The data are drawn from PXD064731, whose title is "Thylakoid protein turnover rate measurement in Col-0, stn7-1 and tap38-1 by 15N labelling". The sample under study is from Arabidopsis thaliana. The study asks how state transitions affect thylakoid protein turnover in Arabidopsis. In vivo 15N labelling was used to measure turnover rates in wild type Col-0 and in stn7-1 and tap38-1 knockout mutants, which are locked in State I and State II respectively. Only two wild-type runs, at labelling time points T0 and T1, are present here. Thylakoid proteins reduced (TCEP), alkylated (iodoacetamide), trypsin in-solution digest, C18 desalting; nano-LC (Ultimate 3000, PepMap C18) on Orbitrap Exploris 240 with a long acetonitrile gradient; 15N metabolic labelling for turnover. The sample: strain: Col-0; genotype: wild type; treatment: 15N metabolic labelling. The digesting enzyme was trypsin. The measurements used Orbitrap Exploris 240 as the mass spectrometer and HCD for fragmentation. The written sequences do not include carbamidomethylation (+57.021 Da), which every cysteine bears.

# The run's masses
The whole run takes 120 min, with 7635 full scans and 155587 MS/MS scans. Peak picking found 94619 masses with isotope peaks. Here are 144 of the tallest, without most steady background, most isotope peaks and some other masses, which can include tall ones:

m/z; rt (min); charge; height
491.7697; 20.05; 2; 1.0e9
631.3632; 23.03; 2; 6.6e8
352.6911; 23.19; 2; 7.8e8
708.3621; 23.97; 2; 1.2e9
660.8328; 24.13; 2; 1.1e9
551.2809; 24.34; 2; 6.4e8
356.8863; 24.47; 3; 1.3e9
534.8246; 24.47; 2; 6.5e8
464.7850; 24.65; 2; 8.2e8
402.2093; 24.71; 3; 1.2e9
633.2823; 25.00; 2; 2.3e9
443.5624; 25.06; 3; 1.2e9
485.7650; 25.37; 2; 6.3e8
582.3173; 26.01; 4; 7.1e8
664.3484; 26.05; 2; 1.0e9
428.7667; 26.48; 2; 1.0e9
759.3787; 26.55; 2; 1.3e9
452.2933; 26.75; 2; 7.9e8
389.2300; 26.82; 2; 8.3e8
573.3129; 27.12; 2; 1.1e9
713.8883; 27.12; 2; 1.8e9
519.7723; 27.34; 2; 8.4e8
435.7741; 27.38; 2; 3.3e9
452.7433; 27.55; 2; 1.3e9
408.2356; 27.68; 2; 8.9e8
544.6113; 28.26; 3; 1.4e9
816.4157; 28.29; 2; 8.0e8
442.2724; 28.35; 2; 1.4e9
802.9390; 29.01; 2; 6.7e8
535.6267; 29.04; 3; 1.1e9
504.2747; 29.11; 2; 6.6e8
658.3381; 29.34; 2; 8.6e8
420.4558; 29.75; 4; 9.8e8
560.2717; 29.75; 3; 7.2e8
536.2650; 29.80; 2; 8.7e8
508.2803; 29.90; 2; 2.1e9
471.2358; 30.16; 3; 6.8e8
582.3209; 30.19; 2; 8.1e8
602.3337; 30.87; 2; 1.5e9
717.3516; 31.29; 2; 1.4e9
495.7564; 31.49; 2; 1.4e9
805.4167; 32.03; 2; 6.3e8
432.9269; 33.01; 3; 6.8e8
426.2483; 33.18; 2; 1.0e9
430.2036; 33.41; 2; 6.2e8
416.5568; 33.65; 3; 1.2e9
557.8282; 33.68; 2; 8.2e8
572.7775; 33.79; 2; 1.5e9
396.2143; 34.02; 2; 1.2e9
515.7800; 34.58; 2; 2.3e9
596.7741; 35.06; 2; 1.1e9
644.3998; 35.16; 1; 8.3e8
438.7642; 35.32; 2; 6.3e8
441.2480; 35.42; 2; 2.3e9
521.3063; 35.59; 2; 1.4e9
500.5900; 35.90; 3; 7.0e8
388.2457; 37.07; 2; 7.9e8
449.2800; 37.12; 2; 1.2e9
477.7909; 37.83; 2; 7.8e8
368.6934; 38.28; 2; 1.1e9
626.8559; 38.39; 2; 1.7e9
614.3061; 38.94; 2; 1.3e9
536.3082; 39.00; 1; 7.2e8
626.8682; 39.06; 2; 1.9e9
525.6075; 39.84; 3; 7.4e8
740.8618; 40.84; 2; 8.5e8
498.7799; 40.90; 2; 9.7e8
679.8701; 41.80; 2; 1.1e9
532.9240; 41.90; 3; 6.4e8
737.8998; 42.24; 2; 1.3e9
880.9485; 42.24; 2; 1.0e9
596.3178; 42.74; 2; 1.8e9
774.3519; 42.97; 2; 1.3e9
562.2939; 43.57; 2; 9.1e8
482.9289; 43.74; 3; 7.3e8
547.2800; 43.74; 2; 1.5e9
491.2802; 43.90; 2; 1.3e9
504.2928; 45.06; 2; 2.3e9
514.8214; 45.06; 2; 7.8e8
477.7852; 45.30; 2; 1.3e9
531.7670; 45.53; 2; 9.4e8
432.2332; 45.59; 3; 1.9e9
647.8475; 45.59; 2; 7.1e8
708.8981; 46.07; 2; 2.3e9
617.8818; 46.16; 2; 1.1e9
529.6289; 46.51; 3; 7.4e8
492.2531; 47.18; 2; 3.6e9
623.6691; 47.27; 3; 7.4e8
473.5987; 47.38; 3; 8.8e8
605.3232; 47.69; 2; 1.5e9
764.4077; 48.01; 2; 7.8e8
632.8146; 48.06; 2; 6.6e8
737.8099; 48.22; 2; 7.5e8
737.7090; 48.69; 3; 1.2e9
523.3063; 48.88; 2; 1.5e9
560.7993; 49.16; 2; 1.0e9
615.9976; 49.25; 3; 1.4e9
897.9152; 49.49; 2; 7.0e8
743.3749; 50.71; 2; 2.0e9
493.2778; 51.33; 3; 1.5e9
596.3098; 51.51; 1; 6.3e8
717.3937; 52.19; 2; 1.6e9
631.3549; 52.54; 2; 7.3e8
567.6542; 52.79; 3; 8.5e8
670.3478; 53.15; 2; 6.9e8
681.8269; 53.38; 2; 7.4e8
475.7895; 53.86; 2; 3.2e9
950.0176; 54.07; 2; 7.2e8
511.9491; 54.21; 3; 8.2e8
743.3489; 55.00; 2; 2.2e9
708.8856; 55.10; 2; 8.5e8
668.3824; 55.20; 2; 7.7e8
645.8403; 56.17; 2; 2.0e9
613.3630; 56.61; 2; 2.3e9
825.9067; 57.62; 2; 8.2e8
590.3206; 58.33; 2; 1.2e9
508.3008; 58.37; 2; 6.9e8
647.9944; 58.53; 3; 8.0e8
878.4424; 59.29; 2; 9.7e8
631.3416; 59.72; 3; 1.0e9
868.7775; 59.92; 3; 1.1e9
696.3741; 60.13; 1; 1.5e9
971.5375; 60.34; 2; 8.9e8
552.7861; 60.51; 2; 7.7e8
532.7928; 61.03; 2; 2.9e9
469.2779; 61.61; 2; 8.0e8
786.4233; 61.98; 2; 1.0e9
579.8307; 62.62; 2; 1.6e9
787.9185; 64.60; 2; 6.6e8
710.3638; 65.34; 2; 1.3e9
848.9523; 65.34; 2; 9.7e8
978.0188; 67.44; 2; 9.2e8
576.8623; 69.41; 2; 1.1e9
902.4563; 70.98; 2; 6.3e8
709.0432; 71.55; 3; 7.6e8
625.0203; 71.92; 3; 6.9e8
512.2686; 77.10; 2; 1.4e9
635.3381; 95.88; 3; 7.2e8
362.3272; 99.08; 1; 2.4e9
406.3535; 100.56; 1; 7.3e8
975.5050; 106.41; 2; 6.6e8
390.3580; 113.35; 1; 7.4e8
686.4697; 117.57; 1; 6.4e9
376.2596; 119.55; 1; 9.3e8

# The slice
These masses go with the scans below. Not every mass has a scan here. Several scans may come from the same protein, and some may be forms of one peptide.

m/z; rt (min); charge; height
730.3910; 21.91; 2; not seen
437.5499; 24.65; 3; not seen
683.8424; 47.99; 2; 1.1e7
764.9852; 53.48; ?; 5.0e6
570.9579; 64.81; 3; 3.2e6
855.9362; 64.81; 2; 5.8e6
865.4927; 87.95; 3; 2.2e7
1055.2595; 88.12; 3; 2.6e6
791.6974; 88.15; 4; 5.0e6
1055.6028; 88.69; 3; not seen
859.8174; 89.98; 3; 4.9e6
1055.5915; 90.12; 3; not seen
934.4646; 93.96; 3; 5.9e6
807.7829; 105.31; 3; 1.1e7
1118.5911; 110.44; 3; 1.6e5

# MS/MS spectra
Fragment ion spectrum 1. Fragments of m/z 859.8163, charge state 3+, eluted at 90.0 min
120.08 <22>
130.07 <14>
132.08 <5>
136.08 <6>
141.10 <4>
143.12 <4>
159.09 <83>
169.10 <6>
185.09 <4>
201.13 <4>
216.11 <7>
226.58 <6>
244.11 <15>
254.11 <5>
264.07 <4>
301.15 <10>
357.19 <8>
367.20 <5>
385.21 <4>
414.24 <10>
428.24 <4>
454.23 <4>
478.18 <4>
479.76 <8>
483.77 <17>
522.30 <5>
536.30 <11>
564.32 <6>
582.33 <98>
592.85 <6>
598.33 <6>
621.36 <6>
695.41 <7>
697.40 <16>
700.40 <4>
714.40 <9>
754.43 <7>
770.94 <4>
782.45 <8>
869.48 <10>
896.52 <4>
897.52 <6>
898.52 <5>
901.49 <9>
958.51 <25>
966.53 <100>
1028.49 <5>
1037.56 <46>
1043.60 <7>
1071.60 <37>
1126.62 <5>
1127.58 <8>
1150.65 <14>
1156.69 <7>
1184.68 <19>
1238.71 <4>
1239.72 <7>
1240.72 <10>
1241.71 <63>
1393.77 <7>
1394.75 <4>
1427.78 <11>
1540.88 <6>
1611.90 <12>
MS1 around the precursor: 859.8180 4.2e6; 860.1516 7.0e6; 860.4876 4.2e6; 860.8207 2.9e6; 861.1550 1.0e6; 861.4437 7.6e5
Candidates, best first:
* RDLNVVGFGLIGWLAPSSIPAIN(-nh3)GK	moderate, 65%
* another sequence or form	very low, 35%
From: Photosystem I subunit O (PSAO, Q949Q5), if the peptide is right
Assigned peaks:
Imm-F: 120.08
int AP-28: 141.10
Imm-W: 159.09
int AP: 169.10
int PS: 185.09
int SI: 201.13
int GW-28: 216.11
int GW: 244.11
y3: 301.15
int IGW: 357.19
int PSSI: 385.21
y4: 414.24
b9(2+): 479.76
y10(2+): 483.77
b10(2+): 536.30
y6: 582.33
b11(2+): 592.85
b5: 598.33
b12(2+): 621.36
y7: 695.41
b6: 697.40
b13(2+): 714.40
b7: 754.43
b14(2+): 770.94
y8: 782.45
y9: 869.48
b8: 901.49
b9: 958.51
y10: 966.53
y11: 1037.56
a10: 1043.60
b10: 1071.60
y12: 1150.65
a11: 1156.69
b11: 1184.68
b12: 1241.71
b13: 1427.78
b14: 1540.88
b15: 1611.90

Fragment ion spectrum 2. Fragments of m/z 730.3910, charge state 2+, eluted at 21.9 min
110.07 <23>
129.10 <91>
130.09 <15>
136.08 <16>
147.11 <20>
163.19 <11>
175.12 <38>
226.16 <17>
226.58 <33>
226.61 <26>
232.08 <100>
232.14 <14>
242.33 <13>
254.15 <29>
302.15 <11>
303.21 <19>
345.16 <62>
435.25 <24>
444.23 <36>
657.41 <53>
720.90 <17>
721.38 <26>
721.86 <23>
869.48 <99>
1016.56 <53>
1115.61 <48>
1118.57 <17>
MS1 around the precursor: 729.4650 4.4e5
Candidates, best first:
* ACIVFPDKPEKR	very high, 99%
From: Protein LPA3 (LPA3, Q8H0W0)
Assigned peaks:
y1: 175.12
b2: 232.08
y2: 303.21
b3: 345.16
y7(2+): 435.25
b4: 444.23
y5: 657.41
prec-18(2+): 721.38
prec-17(2+): 721.86
y7: 869.48
y8: 1016.56
y9: 1115.61

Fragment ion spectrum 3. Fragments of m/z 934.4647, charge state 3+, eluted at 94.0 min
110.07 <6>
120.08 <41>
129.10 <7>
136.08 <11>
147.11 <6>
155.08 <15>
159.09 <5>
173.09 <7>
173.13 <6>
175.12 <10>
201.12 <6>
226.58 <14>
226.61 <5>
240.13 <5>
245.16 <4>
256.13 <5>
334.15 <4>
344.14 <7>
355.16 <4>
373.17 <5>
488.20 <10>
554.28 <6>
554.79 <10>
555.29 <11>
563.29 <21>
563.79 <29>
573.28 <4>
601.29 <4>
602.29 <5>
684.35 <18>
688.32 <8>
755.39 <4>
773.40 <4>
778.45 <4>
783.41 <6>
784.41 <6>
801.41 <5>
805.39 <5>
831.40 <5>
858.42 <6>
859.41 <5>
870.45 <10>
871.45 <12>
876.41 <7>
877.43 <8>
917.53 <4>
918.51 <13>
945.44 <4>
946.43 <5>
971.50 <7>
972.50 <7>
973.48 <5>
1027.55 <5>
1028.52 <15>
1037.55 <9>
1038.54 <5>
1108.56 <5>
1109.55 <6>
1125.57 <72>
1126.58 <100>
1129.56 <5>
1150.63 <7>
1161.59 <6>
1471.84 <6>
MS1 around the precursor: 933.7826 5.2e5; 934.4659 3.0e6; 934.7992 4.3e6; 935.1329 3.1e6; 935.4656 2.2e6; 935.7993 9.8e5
Candidates, best first:
* AAFDSVDGISIGSLDDIPGTSVTNFFR	high, 90%
From: Protein LPA3 (LPA3, Q8H0W0)
Assigned peaks:
Imm-F: 120.08
y1: 175.12
int PGT: 256.13
int LDD: 344.14
int DGIS: 373.17
y10-18(2+): 554.28
y10-17(2+): 554.79
y10-17(2+) 13C: 555.29
y10(2+): 563.29
y5: 684.35
y6: 783.41
y7: 870.45
b9: 876.41
b10-18: 945.44
y8: 971.50
y8 13C: 972.50
y9: 1028.52
y10-17: 1108.56
y10-17 13C: 1109.55
y10: 1125.57
y10 13C: 1126.58

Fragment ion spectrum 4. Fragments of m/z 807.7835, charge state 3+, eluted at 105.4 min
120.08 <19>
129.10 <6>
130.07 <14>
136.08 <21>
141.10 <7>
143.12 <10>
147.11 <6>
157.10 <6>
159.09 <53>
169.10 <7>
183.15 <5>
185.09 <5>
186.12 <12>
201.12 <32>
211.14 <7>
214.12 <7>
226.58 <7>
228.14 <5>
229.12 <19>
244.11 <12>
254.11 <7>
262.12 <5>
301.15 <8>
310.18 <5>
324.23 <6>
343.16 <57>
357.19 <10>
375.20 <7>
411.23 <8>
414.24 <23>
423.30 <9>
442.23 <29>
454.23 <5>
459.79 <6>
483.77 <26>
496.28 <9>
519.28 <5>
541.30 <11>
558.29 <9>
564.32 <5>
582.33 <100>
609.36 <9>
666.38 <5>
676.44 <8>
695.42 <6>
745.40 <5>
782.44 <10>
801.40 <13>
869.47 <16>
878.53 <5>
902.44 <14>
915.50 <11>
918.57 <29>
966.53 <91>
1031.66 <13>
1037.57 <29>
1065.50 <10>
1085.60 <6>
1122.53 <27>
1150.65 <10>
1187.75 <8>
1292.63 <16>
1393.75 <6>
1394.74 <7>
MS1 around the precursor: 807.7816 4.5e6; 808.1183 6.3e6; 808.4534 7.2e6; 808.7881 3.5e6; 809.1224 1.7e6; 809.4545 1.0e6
Candidates, best first:
* DLNVVGFGLIGWLAPSSIPAIN(-nh3)GK	moderate, 70%
* another sequence or form	very low, 30%
From: Photosystem I subunit O (PSAO, Q949Q5), if the peptide is right
Assigned peaks:
Imm-F: 120.08
y1-18: 129.10
int AP-28: 141.10
y1: 147.11
int VG: 157.10
Imm-W: 159.09
int AP: 169.10
int IP-28: 183.15
int PS: 185.09
y2-18: 186.12
a2: 201.12
int IP: 211.14
int NV: 214.12
int LN: 228.14
b2: 229.12
int GW: 244.11
int GFG: 262.12
y3: 301.15
b3: 343.16
int IGW: 357.19
int GFGL: 375.20
y4: 414.24
b4: 442.23
y10(2+): 483.77
y11(2+): 519.28
b5: 541.30
y6: 582.33
y7: 695.42
y8: 782.44
y9: 869.47
b9: 915.50
y10: 966.53
y11: 1037.57
b11: 1085.60
y12: 1150.65
y14: 1393.75
y14 13C: 1394.74

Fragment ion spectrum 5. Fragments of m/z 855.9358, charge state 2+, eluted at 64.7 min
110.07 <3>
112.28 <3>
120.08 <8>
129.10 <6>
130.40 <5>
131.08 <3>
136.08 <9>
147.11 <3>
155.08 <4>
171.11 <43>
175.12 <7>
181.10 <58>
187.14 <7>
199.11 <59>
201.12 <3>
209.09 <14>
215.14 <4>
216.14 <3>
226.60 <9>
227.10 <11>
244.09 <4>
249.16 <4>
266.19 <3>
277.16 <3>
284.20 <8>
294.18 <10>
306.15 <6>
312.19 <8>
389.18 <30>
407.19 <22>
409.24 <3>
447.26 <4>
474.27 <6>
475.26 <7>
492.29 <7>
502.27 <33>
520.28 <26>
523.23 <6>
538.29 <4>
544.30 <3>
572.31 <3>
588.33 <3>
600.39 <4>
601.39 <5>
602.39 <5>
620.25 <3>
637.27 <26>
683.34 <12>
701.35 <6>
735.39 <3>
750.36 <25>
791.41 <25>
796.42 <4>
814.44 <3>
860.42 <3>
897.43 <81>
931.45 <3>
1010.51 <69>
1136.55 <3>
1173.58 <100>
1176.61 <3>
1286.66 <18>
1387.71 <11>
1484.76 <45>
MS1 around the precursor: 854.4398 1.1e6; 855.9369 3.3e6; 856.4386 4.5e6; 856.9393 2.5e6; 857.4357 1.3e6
Candidates, best first:
* EPPTLYIFINCSTR	very high, 99%
From: Protein LPA3 (LPA3, Q8H0W0)
Assigned peaks:
Imm-F: 120.08
Imm-Y: 136.08
y1: 175.12
int TL-28: 187.14
a2: 199.11
b2-18: 209.09
int TL: 215.14
b2: 227.10
int LY-28: 249.16
int LY: 277.16
int PTL-18: 294.18
b3-18: 306.15
int PTL: 312.19
b4-18: 407.19
int PPTL: 409.24
int PTLY: 475.26
b5-18: 520.28
y4: 523.23
b5: 538.29
int PPTLY: 572.31
y5-17: 620.25
y5: 637.27
b6-18: 683.34
b6: 701.35
y6: 750.36
y13(2+): 791.41
b7-18: 796.42
b7: 814.44
y7: 897.43
y8: 1010.51
y9: 1173.58
y10: 1286.66
y11: 1387.71
y12: 1484.76

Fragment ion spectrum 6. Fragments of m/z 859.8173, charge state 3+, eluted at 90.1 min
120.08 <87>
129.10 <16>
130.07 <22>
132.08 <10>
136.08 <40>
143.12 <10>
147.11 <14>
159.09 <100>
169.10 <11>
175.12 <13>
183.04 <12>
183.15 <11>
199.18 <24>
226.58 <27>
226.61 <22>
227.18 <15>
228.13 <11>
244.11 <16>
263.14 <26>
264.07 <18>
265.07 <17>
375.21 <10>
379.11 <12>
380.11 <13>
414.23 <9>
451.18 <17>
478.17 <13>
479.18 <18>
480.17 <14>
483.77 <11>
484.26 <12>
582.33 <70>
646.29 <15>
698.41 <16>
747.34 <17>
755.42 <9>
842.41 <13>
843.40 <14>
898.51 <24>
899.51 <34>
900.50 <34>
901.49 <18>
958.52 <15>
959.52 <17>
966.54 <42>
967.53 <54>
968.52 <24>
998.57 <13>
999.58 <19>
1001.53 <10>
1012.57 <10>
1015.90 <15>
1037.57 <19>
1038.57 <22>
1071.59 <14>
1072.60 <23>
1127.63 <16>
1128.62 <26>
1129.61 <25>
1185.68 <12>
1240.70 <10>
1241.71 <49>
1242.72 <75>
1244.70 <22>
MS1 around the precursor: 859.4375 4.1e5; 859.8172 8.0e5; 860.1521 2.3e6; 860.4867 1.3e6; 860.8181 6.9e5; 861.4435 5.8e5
Candidates, best first: unidentified

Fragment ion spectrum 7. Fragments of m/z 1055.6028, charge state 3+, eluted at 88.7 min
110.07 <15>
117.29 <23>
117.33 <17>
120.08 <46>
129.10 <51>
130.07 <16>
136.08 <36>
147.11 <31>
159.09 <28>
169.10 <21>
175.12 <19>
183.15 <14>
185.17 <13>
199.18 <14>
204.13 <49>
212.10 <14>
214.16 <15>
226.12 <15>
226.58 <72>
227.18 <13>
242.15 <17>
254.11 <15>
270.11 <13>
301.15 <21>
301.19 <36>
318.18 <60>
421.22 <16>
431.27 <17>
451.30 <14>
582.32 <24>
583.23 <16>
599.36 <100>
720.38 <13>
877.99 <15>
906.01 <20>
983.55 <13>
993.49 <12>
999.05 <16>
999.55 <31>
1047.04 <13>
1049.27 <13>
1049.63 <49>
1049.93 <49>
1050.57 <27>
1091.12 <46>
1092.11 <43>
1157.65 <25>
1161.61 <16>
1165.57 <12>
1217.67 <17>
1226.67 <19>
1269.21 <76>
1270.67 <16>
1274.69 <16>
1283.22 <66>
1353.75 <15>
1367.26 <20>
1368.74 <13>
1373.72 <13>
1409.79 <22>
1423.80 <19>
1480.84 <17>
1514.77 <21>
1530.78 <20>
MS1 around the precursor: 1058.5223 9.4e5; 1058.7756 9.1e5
Candidates, best first:
* NWLRRDLNVVGFGLIGWLAPSSIPAINGK selected as M+1	high, 90%
From: Photosystem I subunit O (PSAO, Q949Q5)
Assigned peaks:
Imm-F: 120.08
y1-18: 129.10
y1: 147.11
Imm-W: 159.09
int AP: 169.10
int LI-28: 199.18
y2: 204.13
int LI: 227.18
y3-17: 301.15
y3: 318.18
b6(2+): 421.22
y4: 431.27
y6-17: 582.32
y6: 599.36
b16(2+): 906.01
y10: 983.55
b17(2+): 999.05
b17(2+) 13C: 999.55
prec-18(3+): 1049.27
b8-18: 1050.57
b19(2+): 1091.12
b22-18(2+): 1217.67
b22(2+): 1226.67
b23-17(2+): 1274.69
b23(2+): 1283.22
y13: 1353.75
b25(2+): 1367.26
b26(2+): 1423.80
b27(2+): 1480.84

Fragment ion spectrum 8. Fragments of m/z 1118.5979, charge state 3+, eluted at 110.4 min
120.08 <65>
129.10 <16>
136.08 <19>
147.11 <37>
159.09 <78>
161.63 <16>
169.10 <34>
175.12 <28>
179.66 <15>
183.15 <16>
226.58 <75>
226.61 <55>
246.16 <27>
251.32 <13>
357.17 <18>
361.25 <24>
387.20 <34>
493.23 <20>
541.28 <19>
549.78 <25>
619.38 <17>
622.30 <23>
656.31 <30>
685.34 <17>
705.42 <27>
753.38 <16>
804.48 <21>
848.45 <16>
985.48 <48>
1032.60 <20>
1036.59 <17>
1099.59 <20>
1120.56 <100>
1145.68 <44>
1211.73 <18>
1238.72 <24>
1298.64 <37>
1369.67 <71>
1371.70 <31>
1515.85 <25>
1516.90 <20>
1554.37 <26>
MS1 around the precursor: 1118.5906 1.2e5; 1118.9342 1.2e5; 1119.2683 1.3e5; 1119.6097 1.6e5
Candidates, best first:
* HVVFSTADGALEAAPAMGIADAILDLVSSGITLK	high, 90%
From: ATP phosphoribosyltransferase 1, chloroplastic (HISN1A, Q9S762)
Assigned peaks:
Imm-F: 120.08
y1-18: 129.10
y1: 147.11
y3: 361.25
b10(2+): 493.23
int PAMGIA: 541.28
b11(2+): 549.78
b14(2+): 685.34
y7: 705.42
y8: 804.48
b10: 985.48
y10: 1032.60
y11: 1145.68
b13: 1298.64
b14: 1369.67
y15: 1515.85

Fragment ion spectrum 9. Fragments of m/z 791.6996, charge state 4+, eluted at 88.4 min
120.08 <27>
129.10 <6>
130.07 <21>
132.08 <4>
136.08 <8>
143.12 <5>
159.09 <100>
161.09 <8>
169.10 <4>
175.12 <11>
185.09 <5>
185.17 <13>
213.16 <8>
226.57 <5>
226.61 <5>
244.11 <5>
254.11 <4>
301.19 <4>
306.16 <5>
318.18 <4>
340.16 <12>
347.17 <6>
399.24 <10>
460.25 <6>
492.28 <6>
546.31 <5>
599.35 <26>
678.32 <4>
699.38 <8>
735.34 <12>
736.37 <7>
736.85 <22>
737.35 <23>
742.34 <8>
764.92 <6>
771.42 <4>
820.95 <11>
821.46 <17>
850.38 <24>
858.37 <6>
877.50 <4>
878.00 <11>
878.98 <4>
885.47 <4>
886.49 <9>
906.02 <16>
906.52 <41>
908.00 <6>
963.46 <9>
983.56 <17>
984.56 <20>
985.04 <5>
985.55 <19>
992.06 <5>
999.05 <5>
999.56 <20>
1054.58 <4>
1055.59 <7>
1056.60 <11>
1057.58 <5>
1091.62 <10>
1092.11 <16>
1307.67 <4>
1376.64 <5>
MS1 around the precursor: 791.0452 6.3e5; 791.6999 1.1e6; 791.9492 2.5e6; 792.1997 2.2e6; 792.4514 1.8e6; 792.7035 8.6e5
Candidates, best first:
* NWLRRDLNVVGFGLIGWLAPSSIPAINGK	high, 90%
From: Photosystem I subunit O (PSAO, Q949Q5)
Assigned peaks:
Imm-F: 120.08
y1-18: 129.10
Imm-W: 159.09
y3: 318.18
y10(2+): 492.28
y6: 599.35
b14(2+): 820.95
b14(2+) 13C: 821.46
b15(2+): 877.50
y9: 886.49
b16(2+): 906.02
y10: 983.56
y10 13C: 984.56
b17(2+): 999.05
y11: 1054.58
b18(2+): 1055.59

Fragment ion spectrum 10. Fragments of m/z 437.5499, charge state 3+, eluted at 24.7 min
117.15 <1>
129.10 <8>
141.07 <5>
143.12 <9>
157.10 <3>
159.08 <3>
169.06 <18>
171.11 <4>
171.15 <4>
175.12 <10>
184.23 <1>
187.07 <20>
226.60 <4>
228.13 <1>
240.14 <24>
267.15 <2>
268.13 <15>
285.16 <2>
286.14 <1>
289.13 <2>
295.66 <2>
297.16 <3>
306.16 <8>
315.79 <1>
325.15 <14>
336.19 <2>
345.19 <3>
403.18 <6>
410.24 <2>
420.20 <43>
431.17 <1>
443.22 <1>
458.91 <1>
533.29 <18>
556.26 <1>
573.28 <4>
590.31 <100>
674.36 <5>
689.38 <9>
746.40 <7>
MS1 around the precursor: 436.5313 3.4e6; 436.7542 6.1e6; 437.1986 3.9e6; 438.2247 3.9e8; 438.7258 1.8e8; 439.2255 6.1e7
Candidates, best first:
* ADGQFTVVANMR selected as M+2	low, 45%
* ADGQ(deam)FTVVANMR selected as M+1	low, 45%
Either deamidation, or the instrument picked a heavier isotope.
From: ATP phosphoribosyltransferase 1, chloroplastic (HISN1A, Q9S762)
Assigned peaks for the first candidate:
int VA-28: 143.12
a2: 159.08
b2-18: 169.06
int VA: 171.11
y1: 175.12
b2: 187.07
int VAN: 285.16
y2-17: 289.13
y5(2+): 295.66
y2: 306.16
y6(2+): 345.19
y3-17: 403.18
y3: 420.20
y9(2+): 533.29
y5-17: 573.28
y5: 590.31
y6: 689.38

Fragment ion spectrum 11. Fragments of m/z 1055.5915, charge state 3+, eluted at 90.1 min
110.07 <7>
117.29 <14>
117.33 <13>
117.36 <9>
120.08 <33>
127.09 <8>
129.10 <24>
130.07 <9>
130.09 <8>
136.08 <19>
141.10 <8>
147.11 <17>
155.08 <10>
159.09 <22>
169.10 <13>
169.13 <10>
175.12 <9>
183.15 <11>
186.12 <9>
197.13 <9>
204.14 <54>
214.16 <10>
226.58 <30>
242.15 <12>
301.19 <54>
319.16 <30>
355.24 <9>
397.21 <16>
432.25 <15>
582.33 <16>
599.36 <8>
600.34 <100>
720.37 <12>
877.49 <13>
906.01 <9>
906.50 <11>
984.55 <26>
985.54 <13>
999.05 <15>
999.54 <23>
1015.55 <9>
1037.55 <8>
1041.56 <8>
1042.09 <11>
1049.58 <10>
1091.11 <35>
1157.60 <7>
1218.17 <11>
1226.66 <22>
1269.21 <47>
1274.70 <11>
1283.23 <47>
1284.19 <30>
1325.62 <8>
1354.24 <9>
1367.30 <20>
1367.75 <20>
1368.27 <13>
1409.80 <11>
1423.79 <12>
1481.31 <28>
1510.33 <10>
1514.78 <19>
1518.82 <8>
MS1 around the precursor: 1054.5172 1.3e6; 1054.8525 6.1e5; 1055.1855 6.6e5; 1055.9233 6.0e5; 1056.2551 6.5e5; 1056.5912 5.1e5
Compared with scan 9, the neutral mass is about 0.98 Da heavier. Recurring here: that scan's b15(2+), b16(2+) and b17(2+). Shifted by that mass: scan 9's y3 to 319.16, y6 to 600.34, y10 to 984.55.
Candidates, best first:
* NWLRRDLNVVGFGLIGWLAPSSIPAIN(deam)GK	high, 90%
From: Photosystem I subunit O (PSAO, Q949Q5)
Assigned peaks:
Imm-F: 120.08
y1-18: 129.10
y1-17: 130.09
int AP-28: 141.10
y1: 147.11
Imm-W: 159.09
int AP: 169.10
y2-18: 186.12
y2: 204.14
y3: 319.16
int PAIN(deam): 397.21
y4: 432.25
y6: 600.34
b15(2+): 877.49
b16(2+): 906.01
b16(2+) 13C: 906.50
y10: 984.55
b17(2+): 999.05
y11-18: 1037.55
prec-18(3+): 1049.58
b19(2+): 1091.11
b22-17(2+): 1218.17
b22(2+): 1226.66
b23-17(2+): 1274.70
b23(2+): 1283.23
y26-17(2+): 1367.75
b26(2+): 1423.79
b27(2+): 1481.31

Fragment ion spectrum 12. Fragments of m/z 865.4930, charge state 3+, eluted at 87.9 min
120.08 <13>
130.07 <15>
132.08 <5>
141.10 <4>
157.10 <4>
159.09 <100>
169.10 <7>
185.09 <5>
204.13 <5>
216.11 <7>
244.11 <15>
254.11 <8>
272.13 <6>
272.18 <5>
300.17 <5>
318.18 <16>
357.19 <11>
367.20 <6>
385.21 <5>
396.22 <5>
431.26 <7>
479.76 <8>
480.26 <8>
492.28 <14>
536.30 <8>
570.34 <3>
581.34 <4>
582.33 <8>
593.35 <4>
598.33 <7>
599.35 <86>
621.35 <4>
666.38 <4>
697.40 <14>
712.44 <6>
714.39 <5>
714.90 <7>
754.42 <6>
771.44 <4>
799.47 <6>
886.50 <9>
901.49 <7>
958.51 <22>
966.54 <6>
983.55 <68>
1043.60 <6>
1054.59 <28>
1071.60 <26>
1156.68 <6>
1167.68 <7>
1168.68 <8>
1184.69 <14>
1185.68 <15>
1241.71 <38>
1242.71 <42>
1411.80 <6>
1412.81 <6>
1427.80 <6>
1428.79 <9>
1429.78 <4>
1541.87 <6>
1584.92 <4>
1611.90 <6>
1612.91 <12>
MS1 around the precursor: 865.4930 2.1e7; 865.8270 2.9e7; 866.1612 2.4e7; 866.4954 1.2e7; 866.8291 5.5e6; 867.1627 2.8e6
Relative to scan 9, this peptide measures about 569.31 Da lighter. The peaks in common include scan 9's y3, y6, y9, y10, y10(2+) and y11. Moved by the same mass, divided by the ion's charge: that scan's b14(2+) to 536.30 (b10(2+) here), b16(2+) to 621.35 (b12(2+) here), b17(2+) to 714.39 (b13(2+) here).
Candidates, best first:
* RDLNVVGFGLIGWLAPSSIPAINGK	very high, 99%
From: Photosystem I subunit O (PSAO, Q949Q5)
Assigned peaks:
Imm-F: 120.08
int AP-28: 141.10
int VG: 157.10
Imm-W: 159.09
int AP: 169.10
int PS: 185.09
y2: 204.13
int GW-28: 216.11
int GW: 244.11
int PSS-18: 254.11
int PSS: 272.13
int WL-28: 272.18
int WL: 300.17
y3: 318.18
int IGW: 357.19
int PSSI: 385.21
int PAIN: 396.22
y4: 431.26
b9(2+): 479.76
b9(2+) 13C: 480.26
y10(2+): 492.28
b10(2+): 536.30
a5: 570.34
y6-17: 582.33
b5: 598.33
y6: 599.35
b12(2+): 621.35
b6: 697.40
y7: 712.44
b13(2+): 714.39
b13(2+) 13C: 714.90
b7: 754.42
y8: 799.47
y9: 886.50
b8: 901.49
b9: 958.51
y10: 983.55
a10: 1043.60
y11: 1054.59
b10: 1071.60
a11: 1156.68
y12: 1167.68
y12 13C: 1168.68
b11: 1184.69
b11 13C: 1185.68
b12: 1241.71
b12 13C: 1242.71
b13: 1427.80
b13 13C: 1428.79
b15: 1611.90
b15 13C: 1612.91

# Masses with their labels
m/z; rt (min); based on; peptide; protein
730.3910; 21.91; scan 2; ACIVFPDKPEKR; LPA3
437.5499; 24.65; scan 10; ADGQFTVVANMR selected as M+2 (uncertain); HISN1A
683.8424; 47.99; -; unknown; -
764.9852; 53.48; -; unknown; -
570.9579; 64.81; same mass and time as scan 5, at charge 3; EPPTLYIFINCSTR; LPA3
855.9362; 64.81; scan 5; EPPTLYIFINCSTR; LPA3
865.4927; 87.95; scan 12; RDLNVVGFGLIGWLAPSSIPAINGK; PSAO
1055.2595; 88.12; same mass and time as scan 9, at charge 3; NWLRRDLNVVGFGLIGWLAPSSIPAINGK; PSAO
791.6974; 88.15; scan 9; NWLRRDLNVVGFGLIGWLAPSSIPAINGK; PSAO
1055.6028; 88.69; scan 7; NWLRRDLNVVGFGLIGWLAPSSIPAINGK selected as M+1; PSAO
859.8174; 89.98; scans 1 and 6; RDLNVVGFGLIGWLAPSSIPAIN(-nh3)GK (uncertain); PSAO, if the peptide is right
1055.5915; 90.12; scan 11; NWLRRDLNVVGFGLIGWLAPSSIPAIN(deam)GK; PSAO
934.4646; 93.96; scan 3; AAFDSVDGISIGSLDDIPGTSVTNFFR; LPA3
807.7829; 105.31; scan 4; DLNVVGFGLIGWLAPSSIPAIN(-nh3)GK (uncertain); PSAO, if the peptide is right
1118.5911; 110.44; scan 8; HVVFSTADGALEAAPAMGIADAILDLVSSGITLK; HISN1A

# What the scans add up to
- Scans 2, 3 and 5: 3 peptides of Protein LPA3 (LPA3, Q8H0W0). These scans cover residues 121-132, 140-166 and 188-201 of its 358 residues.
- Scans 7, 9, 11 and 12: 2 peptides of Photosystem I subunit O (PSAO, Q949Q5). These scans cover residues 55-83 of its 140 residues. Scans 1 and 4 may belong here too.
- Scans 8 and 10: 2 peptides of ATP phosphoribosyltransferase 1, chloroplastic (HISN1A, Q9S762). These scans cover residues 226-259 and 308-319 of its 411 residues.